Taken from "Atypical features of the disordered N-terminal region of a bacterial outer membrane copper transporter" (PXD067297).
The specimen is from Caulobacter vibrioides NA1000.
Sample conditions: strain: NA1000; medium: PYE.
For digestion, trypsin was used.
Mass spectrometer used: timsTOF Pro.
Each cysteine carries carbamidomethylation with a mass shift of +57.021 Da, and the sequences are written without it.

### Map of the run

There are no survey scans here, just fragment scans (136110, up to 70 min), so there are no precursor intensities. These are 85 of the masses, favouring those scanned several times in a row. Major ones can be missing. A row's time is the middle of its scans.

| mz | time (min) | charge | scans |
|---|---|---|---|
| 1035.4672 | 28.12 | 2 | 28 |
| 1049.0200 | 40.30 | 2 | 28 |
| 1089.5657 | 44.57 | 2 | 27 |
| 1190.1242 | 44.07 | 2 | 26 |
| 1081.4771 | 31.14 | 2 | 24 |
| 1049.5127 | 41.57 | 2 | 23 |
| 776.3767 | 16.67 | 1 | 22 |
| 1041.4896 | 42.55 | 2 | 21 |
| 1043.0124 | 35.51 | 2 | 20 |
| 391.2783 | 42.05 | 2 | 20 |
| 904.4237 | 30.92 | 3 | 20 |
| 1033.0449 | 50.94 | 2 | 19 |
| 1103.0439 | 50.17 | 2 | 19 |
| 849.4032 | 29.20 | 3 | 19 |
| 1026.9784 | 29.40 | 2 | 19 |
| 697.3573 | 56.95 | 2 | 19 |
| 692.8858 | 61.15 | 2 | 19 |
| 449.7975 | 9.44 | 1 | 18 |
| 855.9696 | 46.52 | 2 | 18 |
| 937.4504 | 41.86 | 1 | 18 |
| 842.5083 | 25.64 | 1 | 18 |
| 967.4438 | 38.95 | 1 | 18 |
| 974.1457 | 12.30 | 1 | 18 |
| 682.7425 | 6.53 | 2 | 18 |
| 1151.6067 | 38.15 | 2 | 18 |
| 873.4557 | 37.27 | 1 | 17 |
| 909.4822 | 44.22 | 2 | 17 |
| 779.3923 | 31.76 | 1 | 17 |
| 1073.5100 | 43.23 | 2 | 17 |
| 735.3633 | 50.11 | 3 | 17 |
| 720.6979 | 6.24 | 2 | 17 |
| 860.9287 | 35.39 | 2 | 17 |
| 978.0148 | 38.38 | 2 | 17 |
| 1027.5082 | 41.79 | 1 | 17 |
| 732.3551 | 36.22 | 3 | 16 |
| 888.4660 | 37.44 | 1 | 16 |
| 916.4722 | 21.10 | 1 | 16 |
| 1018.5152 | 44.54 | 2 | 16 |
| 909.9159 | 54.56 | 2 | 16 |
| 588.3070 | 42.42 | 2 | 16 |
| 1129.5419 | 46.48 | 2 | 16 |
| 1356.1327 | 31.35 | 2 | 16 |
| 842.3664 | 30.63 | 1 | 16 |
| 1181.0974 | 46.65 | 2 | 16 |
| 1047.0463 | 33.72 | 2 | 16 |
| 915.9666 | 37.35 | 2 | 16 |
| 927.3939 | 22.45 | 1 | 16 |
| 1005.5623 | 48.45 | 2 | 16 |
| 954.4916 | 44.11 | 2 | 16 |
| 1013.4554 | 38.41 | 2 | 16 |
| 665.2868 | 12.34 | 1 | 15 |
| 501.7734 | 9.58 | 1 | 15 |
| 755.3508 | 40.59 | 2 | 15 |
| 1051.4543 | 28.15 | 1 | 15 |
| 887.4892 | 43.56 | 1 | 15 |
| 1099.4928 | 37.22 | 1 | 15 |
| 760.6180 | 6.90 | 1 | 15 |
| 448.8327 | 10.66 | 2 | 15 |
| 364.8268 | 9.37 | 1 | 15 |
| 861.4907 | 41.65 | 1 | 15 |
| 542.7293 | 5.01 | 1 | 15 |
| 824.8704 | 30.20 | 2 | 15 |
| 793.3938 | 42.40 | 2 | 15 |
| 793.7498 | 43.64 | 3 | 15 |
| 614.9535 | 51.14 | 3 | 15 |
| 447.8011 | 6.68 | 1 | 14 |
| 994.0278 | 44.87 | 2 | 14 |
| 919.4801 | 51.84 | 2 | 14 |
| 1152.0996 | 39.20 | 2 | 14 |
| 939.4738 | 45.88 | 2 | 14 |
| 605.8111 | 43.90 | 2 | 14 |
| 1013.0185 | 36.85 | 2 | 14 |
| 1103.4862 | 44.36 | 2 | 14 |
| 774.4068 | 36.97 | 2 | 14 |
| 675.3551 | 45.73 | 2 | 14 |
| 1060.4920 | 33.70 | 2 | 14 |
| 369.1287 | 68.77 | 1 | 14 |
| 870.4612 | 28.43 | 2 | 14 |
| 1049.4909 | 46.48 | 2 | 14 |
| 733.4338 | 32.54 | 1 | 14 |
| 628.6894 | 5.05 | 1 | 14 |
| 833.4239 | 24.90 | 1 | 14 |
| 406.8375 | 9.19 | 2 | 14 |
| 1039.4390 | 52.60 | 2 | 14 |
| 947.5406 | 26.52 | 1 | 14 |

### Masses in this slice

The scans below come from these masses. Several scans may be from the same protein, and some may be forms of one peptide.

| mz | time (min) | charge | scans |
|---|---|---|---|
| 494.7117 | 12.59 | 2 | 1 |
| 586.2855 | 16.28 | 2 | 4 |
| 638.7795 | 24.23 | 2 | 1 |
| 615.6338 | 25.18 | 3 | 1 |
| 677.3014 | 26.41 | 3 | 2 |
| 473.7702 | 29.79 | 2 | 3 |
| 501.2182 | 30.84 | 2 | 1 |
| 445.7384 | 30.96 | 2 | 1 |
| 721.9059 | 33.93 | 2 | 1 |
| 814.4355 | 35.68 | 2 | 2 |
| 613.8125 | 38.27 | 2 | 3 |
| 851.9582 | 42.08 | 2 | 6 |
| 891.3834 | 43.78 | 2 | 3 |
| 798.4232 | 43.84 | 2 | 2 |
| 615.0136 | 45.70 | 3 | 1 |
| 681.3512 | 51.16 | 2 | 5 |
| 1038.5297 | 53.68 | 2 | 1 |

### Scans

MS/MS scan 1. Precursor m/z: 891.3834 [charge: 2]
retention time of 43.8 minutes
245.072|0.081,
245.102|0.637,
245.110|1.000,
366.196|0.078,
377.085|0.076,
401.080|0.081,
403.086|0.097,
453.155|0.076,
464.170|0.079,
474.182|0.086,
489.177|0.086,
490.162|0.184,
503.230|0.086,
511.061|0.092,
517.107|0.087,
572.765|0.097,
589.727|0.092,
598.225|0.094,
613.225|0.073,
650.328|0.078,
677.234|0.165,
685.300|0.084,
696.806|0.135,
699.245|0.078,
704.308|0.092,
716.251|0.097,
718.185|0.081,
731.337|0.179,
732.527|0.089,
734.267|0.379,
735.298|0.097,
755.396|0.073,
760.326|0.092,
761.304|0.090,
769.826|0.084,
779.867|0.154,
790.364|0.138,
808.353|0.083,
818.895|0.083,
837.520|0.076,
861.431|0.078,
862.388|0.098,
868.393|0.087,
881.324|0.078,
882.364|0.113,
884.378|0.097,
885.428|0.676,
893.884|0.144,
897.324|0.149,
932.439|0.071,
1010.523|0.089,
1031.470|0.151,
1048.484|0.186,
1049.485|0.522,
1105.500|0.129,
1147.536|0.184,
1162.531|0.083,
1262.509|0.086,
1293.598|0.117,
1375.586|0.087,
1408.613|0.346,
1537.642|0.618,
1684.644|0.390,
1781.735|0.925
Peak identities:
y2	245.110
y4	489.177
y6	677.234
y7	734.267
y8	897.324
b7	885.428
b8	1048.484
b9	1105.500
b10	1162.531
b11	1293.598
b12	1408.613
b13	1537.642
y7-H2O	716.251
b4-H2O	503.230
b7-NH3	868.393
b8-NH3	1031.470
b10-H2O 2+	572.765
b13-H2O 2+	760.326
p-H2O 2+	882.364
p	1781.735
Shortlist:
  EMFLNHLYGGMDEPE	99%

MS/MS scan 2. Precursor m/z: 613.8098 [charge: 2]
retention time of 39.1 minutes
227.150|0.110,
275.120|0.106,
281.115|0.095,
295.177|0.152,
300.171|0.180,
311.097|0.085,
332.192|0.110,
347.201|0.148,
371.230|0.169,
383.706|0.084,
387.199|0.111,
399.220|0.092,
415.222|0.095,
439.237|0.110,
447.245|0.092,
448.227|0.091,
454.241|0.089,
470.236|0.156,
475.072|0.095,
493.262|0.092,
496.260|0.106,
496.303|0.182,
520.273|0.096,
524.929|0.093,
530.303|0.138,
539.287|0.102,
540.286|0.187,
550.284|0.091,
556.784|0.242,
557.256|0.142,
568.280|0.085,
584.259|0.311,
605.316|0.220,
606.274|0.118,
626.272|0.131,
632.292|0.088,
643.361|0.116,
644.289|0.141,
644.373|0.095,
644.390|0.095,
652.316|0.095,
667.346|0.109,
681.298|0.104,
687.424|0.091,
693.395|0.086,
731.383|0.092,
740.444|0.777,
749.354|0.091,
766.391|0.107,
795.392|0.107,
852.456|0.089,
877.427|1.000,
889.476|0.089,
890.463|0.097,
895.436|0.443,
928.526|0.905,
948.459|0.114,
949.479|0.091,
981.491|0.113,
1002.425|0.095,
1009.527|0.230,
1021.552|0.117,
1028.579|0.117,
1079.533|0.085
Peak identities:
y6	643.361
b5	584.259
b6	681.298
b8	895.436
y4-H2O	415.222
b8-H2O	877.427
Shortlist:
  IDEPEPLTIAE	55%
  something unlisted	45%

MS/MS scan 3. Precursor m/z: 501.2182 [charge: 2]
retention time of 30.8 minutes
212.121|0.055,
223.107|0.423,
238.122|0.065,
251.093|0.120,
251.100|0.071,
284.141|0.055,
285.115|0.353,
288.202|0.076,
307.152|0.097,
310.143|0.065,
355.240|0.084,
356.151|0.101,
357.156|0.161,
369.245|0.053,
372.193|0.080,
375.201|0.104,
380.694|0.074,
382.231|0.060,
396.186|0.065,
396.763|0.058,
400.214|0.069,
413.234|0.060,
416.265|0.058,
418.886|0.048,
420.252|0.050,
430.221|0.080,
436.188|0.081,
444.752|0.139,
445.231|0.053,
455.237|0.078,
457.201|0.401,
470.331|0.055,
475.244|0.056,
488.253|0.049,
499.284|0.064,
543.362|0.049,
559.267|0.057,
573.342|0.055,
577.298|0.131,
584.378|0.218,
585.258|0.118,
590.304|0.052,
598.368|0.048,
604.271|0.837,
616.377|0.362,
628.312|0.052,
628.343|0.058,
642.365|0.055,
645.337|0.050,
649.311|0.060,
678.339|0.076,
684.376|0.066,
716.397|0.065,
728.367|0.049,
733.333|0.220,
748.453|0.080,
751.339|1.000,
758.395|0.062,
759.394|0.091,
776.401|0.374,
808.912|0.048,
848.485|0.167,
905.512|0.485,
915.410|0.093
Peak identities:
y2	285.115
y3	356.151
y4	457.201
y5	604.271
y6	751.339
b2	251.100
y6-H2O	733.333
a2	223.107
internal FFT	396.186
Shortlist:
  SYFFTAHE	99%

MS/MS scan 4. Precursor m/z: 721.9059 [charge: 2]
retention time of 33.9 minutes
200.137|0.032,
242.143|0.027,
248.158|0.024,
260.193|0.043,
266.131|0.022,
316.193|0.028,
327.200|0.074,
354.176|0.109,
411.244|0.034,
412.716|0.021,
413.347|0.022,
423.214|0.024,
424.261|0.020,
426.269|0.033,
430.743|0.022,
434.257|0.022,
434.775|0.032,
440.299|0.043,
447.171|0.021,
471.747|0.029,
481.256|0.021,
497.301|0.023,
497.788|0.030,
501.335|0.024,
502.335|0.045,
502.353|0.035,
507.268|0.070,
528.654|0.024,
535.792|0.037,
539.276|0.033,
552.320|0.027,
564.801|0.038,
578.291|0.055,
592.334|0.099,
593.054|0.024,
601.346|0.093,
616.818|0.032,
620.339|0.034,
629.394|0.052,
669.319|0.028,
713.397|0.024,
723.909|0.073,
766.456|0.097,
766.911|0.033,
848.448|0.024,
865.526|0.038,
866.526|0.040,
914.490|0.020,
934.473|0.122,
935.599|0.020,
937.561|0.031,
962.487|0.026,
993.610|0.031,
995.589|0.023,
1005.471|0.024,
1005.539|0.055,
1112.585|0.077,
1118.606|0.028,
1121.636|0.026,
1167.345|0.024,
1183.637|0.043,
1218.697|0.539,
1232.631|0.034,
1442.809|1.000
Peak identities:
y2	260.193
y5	501.335
y6	629.394
y7	766.456
y8	865.526
y10 2+	497.301
y11	1121.636
y12	1218.697
b6	578.291
b9 2+	471.747
b11	1112.585
b12	1183.637
y12-NH3 2+	601.346
p-NH3 2+	713.397
p	1442.809
internal PQGA	354.176
y8 13C	866.526
Shortlist:
  (pyro)-QLPQGAVHQGLALK	99%

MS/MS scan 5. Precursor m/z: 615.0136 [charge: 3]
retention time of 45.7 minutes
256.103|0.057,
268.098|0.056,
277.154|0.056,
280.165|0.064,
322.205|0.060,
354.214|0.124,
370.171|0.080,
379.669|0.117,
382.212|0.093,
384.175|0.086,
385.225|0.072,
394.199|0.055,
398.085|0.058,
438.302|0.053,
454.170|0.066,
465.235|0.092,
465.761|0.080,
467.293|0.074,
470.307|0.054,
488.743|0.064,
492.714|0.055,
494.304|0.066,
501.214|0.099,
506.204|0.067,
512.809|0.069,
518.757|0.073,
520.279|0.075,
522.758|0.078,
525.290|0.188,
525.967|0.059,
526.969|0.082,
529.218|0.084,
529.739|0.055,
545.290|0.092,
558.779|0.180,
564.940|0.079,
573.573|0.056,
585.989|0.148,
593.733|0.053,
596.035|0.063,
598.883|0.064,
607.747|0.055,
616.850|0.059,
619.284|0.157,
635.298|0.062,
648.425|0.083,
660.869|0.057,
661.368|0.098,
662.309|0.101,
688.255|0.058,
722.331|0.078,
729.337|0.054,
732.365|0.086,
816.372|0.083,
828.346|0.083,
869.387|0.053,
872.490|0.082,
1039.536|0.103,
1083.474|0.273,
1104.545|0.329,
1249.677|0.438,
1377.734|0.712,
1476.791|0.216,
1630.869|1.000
Peak identities:
y4	506.204
y5	619.284
y6	732.365
y9	1039.536
y9 2+	520.279
y11	1249.677
y12 2+	660.869
y13	1377.734
y14	1476.791
y15 3+	525.290
y16	1630.869
y17 2+	872.490
Shortlist:
  VLGPVGAPIGLHLIKDDE	99%

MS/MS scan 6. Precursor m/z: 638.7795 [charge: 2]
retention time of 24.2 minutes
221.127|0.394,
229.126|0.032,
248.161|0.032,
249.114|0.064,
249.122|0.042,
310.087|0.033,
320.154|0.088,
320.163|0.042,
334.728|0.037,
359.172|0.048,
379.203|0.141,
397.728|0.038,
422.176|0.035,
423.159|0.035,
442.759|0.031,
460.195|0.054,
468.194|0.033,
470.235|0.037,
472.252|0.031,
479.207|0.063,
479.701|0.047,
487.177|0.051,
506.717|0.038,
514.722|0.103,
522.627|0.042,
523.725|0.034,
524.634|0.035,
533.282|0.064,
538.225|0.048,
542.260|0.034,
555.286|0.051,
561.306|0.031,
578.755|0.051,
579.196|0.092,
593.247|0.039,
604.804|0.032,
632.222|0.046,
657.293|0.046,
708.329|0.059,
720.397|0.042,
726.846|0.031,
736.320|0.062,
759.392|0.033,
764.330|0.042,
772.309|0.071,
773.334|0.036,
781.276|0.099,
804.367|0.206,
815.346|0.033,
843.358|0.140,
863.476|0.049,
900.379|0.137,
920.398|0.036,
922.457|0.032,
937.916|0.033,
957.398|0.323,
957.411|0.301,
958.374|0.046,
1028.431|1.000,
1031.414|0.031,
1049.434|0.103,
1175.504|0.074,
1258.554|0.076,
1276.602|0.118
Peak identities:
y2	248.161
y3	379.203
y4	542.260
y5	657.293
y6	772.309
y7	843.358
y7 2+	422.176
y8	900.379
y9	957.398
y9 2+	479.207
y10	1028.431
y10 2+	514.722
y11	1175.504
b2	249.122
b3	320.163
b4-H2O	359.172
a2	221.127
Shortlist:
  TFAGGADDYMTK	99%

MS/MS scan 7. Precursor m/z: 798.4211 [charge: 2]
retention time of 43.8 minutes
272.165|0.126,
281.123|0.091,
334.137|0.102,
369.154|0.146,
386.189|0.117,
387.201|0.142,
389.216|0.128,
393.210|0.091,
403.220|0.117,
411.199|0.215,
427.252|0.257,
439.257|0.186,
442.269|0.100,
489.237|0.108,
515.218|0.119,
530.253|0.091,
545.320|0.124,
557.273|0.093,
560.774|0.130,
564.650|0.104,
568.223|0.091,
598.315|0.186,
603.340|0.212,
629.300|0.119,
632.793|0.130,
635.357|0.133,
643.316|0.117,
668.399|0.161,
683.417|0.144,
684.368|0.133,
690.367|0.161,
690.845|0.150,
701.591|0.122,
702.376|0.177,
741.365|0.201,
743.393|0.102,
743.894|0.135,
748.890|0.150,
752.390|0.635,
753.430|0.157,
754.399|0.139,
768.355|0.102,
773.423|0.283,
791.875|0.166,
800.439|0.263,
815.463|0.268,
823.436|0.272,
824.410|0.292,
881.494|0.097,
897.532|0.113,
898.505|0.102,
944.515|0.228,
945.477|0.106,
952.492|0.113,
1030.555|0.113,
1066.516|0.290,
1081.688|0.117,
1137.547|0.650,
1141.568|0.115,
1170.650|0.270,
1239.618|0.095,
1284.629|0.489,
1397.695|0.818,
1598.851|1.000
Peak identities:
y6	752.390
y7	823.436
y9	1066.516
y10	1137.547
y11	1284.629
y12	1397.695
y13 2+	748.890
b7	773.423
y7-H2O 2+	403.220
y10-NH3 2+	560.774
y12-NH3 2+	690.845
b11-H2O	1141.568
internal FAD	334.137
Shortlist:
  VVLFADQASIDYVR	99%
Probably co-isolated: IDVVINQITITPDR/2 at m/z 798.95, with y3 387.201, b4 427.252, y6 702.376, y7 815.463, y10 1170.650

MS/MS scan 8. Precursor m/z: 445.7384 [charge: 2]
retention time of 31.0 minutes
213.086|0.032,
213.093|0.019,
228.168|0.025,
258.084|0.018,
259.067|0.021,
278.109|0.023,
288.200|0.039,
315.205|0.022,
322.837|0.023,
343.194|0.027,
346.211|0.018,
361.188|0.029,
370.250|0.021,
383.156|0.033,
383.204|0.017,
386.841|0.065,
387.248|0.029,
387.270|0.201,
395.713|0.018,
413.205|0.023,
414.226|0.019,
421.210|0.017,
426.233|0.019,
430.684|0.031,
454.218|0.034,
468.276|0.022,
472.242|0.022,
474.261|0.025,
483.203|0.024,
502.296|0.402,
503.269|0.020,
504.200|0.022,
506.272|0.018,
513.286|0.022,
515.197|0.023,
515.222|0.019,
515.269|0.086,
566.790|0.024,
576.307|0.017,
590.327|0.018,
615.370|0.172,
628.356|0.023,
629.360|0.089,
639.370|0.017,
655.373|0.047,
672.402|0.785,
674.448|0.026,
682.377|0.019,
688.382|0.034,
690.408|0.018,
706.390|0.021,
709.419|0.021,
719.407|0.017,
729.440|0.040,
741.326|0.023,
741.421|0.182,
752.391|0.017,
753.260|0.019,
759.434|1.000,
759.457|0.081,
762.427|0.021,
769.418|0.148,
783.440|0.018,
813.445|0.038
Peak identities:
y2	288.200
y3	387.270
y4	502.296
y6	672.402
y7	759.434
y6-NH3	655.373
y7-H2O	741.421
Shortlist:
  MSGIDVLR	99%

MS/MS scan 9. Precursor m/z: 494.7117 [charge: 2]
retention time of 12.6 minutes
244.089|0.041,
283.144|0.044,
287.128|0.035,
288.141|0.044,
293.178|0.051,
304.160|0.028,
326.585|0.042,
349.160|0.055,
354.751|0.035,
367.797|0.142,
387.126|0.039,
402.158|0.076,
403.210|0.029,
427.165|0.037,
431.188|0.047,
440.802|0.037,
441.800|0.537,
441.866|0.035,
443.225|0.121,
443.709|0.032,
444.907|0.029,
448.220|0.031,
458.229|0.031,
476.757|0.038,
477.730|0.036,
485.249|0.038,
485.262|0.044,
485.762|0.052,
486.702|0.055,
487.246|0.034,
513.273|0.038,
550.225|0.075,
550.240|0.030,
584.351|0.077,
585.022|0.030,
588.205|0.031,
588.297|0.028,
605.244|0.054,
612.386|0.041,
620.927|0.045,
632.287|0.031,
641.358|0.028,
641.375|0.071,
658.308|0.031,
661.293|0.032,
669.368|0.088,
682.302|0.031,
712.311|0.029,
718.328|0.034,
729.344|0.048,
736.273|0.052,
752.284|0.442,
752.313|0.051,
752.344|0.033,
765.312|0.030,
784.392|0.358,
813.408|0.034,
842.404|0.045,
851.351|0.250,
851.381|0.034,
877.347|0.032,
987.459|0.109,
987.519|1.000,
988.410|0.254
Peak identities:
y2	304.160
y4	550.225
y6	752.284
y7	851.351
y3-NH3	402.158
p	988.410
Shortlist:
  HVSDMDRE	95%

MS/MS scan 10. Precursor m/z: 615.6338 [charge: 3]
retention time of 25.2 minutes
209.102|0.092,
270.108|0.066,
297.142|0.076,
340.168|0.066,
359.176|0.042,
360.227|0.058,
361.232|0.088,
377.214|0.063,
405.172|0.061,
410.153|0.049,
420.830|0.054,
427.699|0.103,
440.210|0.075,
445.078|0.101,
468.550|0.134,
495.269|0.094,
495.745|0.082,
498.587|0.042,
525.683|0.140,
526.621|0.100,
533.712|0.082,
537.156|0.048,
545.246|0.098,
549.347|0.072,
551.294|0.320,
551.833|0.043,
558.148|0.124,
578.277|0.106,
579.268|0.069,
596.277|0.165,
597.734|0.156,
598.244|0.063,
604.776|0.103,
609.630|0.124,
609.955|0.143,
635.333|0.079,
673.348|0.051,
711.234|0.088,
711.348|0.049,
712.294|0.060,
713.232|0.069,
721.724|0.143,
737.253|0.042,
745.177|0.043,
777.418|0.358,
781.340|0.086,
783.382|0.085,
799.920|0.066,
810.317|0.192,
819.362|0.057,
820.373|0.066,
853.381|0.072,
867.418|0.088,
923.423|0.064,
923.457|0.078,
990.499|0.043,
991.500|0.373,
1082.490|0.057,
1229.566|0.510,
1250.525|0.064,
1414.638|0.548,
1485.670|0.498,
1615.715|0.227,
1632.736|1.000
Peak identities:
y7	781.340
y9	923.423
y14	1414.638
y15	1485.670
y16	1632.736
b3	360.227
y16-NH3	1615.715
b16-H2O 2+	783.382
p-H2O 3+	609.630
p-NH3 3+	609.955
Shortlist:
  LVFAGEPAHAANANGYDK	90%

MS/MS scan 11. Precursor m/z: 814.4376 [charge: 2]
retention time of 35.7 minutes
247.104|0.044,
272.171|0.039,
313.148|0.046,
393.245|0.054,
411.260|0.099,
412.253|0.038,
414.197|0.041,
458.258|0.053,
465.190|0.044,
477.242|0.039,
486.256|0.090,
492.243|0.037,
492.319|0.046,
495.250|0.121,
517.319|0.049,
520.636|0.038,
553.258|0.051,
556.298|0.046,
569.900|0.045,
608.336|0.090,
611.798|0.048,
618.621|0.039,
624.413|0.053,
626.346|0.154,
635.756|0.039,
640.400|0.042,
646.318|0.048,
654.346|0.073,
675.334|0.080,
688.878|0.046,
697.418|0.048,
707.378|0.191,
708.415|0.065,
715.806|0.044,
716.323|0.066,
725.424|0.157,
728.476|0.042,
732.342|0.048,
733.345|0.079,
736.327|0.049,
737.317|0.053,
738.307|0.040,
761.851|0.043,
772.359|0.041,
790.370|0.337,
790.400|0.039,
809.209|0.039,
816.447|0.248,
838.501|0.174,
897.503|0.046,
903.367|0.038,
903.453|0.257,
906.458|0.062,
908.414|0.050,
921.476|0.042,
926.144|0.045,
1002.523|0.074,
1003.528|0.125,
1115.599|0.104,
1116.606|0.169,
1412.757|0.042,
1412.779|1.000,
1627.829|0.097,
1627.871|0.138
Peak identities:
y6	646.318
y7	733.345
y8	790.370
y9	903.453
y10	1002.523
y11	1115.599
y14	1412.779
b3	313.148
b4	414.197
b6	626.346
b7	725.424
b8	838.501
y7-NH3	716.323
y8-H2O	772.359
b5-H2O	495.250
b6-H2O	608.336
p	1627.871
internal PTVL	411.260
Shortlist:
  SQPTVLVLGSEGEGVR	99%

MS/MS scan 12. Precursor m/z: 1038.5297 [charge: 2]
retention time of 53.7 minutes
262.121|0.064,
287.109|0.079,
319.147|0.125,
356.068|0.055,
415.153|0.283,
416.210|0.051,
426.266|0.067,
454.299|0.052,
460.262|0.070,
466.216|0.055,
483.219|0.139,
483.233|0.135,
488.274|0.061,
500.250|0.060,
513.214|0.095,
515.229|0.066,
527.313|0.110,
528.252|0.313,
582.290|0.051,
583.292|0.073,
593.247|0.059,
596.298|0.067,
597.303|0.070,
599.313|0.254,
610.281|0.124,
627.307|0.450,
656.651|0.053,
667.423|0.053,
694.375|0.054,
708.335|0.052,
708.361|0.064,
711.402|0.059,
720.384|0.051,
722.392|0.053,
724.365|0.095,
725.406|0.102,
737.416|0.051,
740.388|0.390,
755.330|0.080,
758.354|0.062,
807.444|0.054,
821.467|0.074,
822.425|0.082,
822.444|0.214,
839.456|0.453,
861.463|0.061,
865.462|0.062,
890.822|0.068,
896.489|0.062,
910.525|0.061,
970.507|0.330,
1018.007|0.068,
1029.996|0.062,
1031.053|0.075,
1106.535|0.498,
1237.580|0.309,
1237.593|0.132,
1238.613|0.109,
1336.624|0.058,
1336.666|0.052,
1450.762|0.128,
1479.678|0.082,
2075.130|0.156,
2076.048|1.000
Peak identities:
y6	708.361
y7	807.444
y10	1106.535
y11	1237.593
y12	1336.666
b4	415.153
b6	627.307
b7	740.388
b8	839.456
b9	970.507
b6-NH3	610.281
b7-H2O	722.392
b8-H2O	821.467
b8-NH3	822.444
a6	599.313
p-NH3 2+	1029.996
internal QIVL	454.299
Shortlist:
  NGDQIVLVMPSDVTFAVDR	90%

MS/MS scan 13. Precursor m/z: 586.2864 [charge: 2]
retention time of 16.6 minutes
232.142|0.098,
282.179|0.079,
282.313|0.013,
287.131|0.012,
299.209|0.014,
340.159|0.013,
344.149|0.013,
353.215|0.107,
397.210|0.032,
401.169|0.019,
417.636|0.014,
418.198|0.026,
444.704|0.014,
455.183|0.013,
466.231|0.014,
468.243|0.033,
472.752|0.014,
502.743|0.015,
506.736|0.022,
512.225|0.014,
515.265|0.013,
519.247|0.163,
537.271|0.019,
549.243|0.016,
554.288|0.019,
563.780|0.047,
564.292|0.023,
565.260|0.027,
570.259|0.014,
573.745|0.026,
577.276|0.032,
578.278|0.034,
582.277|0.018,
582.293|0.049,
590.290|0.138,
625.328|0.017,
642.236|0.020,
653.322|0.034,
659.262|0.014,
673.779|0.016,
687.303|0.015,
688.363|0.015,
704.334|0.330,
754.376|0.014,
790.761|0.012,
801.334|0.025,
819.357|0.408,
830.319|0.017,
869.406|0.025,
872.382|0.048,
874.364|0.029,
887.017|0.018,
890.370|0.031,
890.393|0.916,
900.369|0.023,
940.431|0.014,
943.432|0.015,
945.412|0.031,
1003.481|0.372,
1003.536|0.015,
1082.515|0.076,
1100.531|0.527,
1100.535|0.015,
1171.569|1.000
Peak identities:
y2	232.142
y4	418.198
y5	519.247
y6	590.290
y7	704.334
y8	819.357
y9	890.393
y10	1003.481
y11	1100.535
b3	282.179
b4	353.215
b5	468.243
b6	582.293
b7	653.322
b8	754.376
b10	940.431
y6-NH3 2+	287.131
y7-NH3	687.303
y8-H2O	801.334
y9-H2O	872.382
y11-H2O	1082.515
b6-NH3	565.260
a6	554.288
a7	625.328
p-H2O 2+	577.276
p	1171.569
internal PIAD	397.210
Shortlist:
  APIADNATADGR	99%

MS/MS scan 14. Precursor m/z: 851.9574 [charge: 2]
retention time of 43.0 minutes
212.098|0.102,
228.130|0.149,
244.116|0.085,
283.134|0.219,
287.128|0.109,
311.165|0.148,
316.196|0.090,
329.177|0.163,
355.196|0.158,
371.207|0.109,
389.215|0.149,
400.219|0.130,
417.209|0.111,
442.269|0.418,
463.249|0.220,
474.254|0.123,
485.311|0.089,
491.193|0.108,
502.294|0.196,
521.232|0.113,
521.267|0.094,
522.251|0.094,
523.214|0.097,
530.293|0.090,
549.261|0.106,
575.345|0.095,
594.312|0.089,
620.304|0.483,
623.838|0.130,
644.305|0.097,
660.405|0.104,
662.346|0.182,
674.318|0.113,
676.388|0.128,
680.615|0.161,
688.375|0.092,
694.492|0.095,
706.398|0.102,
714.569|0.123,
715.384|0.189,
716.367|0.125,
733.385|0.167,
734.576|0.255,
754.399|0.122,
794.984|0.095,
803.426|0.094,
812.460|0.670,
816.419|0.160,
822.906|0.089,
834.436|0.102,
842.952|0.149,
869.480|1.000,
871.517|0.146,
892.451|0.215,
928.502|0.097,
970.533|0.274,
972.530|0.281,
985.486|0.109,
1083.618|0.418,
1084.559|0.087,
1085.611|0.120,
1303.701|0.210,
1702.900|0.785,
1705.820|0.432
Peak identities:
y3	389.215
y4	502.294
y8	812.460
y9	869.480
y10	970.533
y11	1083.618
y12 2+	623.838
y13	1303.701
b4	329.177
b5	400.219
b7	620.304
b8	733.385
b9	834.436
y3-H2O	371.207
b8-H2O	715.384
b9-H2O	816.419
p-H2O 2+	842.952
Shortlist:
  ASAVAGYLTGPGGVLVDR	99%

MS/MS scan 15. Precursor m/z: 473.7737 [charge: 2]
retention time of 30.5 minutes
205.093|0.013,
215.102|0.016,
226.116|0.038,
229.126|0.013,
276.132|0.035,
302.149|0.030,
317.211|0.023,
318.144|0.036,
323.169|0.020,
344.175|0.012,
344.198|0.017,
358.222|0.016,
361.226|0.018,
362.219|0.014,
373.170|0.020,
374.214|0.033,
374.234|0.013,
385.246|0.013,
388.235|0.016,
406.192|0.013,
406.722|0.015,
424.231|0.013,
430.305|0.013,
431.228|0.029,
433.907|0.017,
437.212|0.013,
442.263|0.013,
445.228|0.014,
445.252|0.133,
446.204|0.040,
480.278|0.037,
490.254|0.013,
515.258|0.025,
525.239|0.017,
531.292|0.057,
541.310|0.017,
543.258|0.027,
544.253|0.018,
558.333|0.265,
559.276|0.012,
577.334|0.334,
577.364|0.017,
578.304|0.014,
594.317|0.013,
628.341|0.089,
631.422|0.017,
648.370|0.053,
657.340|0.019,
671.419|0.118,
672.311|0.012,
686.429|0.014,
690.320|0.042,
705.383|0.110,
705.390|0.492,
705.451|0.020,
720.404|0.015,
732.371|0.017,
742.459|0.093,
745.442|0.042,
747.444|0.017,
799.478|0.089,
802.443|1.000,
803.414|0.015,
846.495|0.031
Peak identities:
y3	374.214
y4	445.252
y5	558.333
y6	671.419
y7	742.459
y8	799.478
b2	205.093
b3	276.132
y2-NH3	229.126
y5-NH3	541.310
Shortlist:
  FGALLAQAR	99%

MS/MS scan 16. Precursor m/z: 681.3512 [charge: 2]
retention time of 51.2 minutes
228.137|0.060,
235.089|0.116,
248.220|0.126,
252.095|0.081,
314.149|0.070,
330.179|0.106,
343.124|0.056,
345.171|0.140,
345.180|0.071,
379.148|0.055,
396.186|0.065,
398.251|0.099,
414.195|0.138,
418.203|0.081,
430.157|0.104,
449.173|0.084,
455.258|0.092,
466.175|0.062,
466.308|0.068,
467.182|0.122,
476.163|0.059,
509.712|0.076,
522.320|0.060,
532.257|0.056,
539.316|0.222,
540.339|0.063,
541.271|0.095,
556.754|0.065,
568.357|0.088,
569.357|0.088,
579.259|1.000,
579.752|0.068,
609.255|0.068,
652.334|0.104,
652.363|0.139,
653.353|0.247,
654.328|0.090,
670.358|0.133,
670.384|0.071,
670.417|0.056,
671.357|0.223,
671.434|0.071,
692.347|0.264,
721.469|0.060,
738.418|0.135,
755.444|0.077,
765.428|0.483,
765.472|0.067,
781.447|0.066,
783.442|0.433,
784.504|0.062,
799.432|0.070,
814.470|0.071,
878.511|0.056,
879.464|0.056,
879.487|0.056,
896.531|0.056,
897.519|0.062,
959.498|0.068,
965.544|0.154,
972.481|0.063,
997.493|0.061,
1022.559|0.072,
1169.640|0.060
Peak identities:
y2	235.089
y4	379.148
y5	466.175
y6	579.259
y7	692.347
b2	228.137
b5	539.316
b6	670.358
b7	783.442
b8	896.531
b7-H2O	765.428
b8-H2O	878.511
b8-NH3	879.487
b9-H2O	965.544
b10-H2O	1022.559
a7	755.444
Shortlist:
  INTPIMILSGSSE	99%

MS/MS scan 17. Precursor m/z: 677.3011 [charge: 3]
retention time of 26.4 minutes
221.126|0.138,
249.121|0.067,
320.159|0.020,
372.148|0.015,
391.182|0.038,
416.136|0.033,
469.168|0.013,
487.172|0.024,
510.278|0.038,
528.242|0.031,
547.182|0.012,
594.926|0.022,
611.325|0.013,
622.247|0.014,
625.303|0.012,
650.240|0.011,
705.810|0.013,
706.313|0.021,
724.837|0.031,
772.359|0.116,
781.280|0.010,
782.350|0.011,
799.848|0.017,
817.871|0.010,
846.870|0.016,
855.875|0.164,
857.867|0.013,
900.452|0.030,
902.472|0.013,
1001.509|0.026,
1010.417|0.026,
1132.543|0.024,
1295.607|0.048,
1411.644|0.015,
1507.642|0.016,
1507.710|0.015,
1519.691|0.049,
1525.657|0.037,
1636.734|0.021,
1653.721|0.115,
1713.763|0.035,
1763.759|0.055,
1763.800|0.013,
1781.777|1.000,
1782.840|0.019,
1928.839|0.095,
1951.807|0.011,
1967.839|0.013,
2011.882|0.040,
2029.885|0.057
Relative to scan 6, the neutral mass is about 753.34 Da heavier. Recurring here: that scan's b2 and b3. Moved by the same mass: that scan's y2 to 1001.509 (y8 here), y3 to 1132.543 (y9 here), y4 to 1295.607 (y10 here), y6 to 1525.657 (y12 here), y8 to 1653.721 (y14 here).
Peak identities:
y3	391.182
y4	528.242
y6	772.359
y7	900.452
y8	1001.509
y9	1132.543
y10	1295.607
y11 2+	705.810
y12	1525.657
y14	1653.721
y15 2+	855.875
y16	1781.777
y17	1928.839
b2	249.121
b3	320.159
y12-H2O	1507.642
y15-H2O 2+	846.870
y16-H2O	1763.759
a2	221.126
p	2029.885
internal KPFH	510.278
y11 2+ 13C	706.313
Shortlist:
  TFAGGADDYMTKPFHKDE	99%

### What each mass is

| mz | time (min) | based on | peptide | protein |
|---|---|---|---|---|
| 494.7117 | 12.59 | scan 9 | HVSDMDRE | Acetyltransferase, GNAT family (A0A0H3C7Z7) |
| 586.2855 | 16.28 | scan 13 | APIADNATADGR | Outer membrane protein (A0A0H3C5D4) |
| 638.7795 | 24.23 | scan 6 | TFAGGADDYMTK | ctrA |
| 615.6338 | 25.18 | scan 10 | LVFAGEPAHAANANGYDK | recF |
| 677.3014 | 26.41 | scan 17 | TFAGGADDYMTKPFHKDE | ctrA |
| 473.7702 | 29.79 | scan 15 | FGALLAQAR | recF |
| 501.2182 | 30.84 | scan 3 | SYFFTAHE | mreC |
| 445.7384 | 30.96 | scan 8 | MSGIDVLR | ctrA |
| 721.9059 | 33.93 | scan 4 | (pyro)-QLPQGAVHQGLALK | 23S rRNA Gm2251 methyltransferase (A0A0H3C674) |
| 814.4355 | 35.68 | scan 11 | SQPTVLVLGSEGEGVR | 23S rRNA Gm2251 methyltransferase (A0A0H3C674) |
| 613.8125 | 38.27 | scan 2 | IDEPEPLTIAE (uncertain) | 23S rRNA Gm2251 methyltransferase (A0A0H3C674), if the peptide is right |
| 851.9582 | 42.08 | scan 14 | ASAVAGYLTGPGGVLVDR | Outer membrane protein (A0A0H3C5D4) |
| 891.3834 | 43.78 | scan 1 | EMFLNHLYGGMDEPE | ctrA |
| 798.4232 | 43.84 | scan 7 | VVLFADQASIDYVR | mreC |
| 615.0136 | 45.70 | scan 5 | VLGPVGAPIGLHLIKDDE | Acetyltransferase, GNAT family (A0A0H3C7Z7) |
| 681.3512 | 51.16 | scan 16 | INTPIMILSGSSE | ctrA |
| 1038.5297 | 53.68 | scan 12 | NGDQIVLVMPSDVTFAVDR | Outer membrane protein (A0A0H3C5D4) |

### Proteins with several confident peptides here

- Scans 1, 6, 8, 16 and 17: 5 peptides of Cell cycle transcriptional regulator CtrA (ctrA, B8H358). These scans cover residues 57-64, 71-83, 90-107 and 172-186 of its 231 residues.
- Scans 3 and 7: 2 peptides of Cell shape-determining protein MreC (mreC, B8H610). These scans cover residues 81-88 and 259-272 of its 346 residues.
- Scans 4 and 11: 2 peptides of 23S rRNA Gm2251 methyltransferase (CCNA_01297, A0A0H3C674). These scans cover residues 93-106 and 217-232 of its 278 residues. Scan 2 may belong here too.
- Scans 5 and 9: 2 peptides of Acetyltransferase, GNAT family (CCNA_00859, A0A0H3C7Z7). These scans cover residues 49-56 and 187-204 of its 295 residues.
- Scans 10 and 15: 2 peptides of DNA replication and repair protein RecF (recF, B8GXP9). These scans cover residues 149-166 and 200-208 of its 387 residues.
- Scans 12, 13 and 14: 3 peptides of Outer membrane protein (CCNA_00201, A0A0H3C5D4). These scans cover residues 107-125, 174-191 and 201-212 of its 226 residues.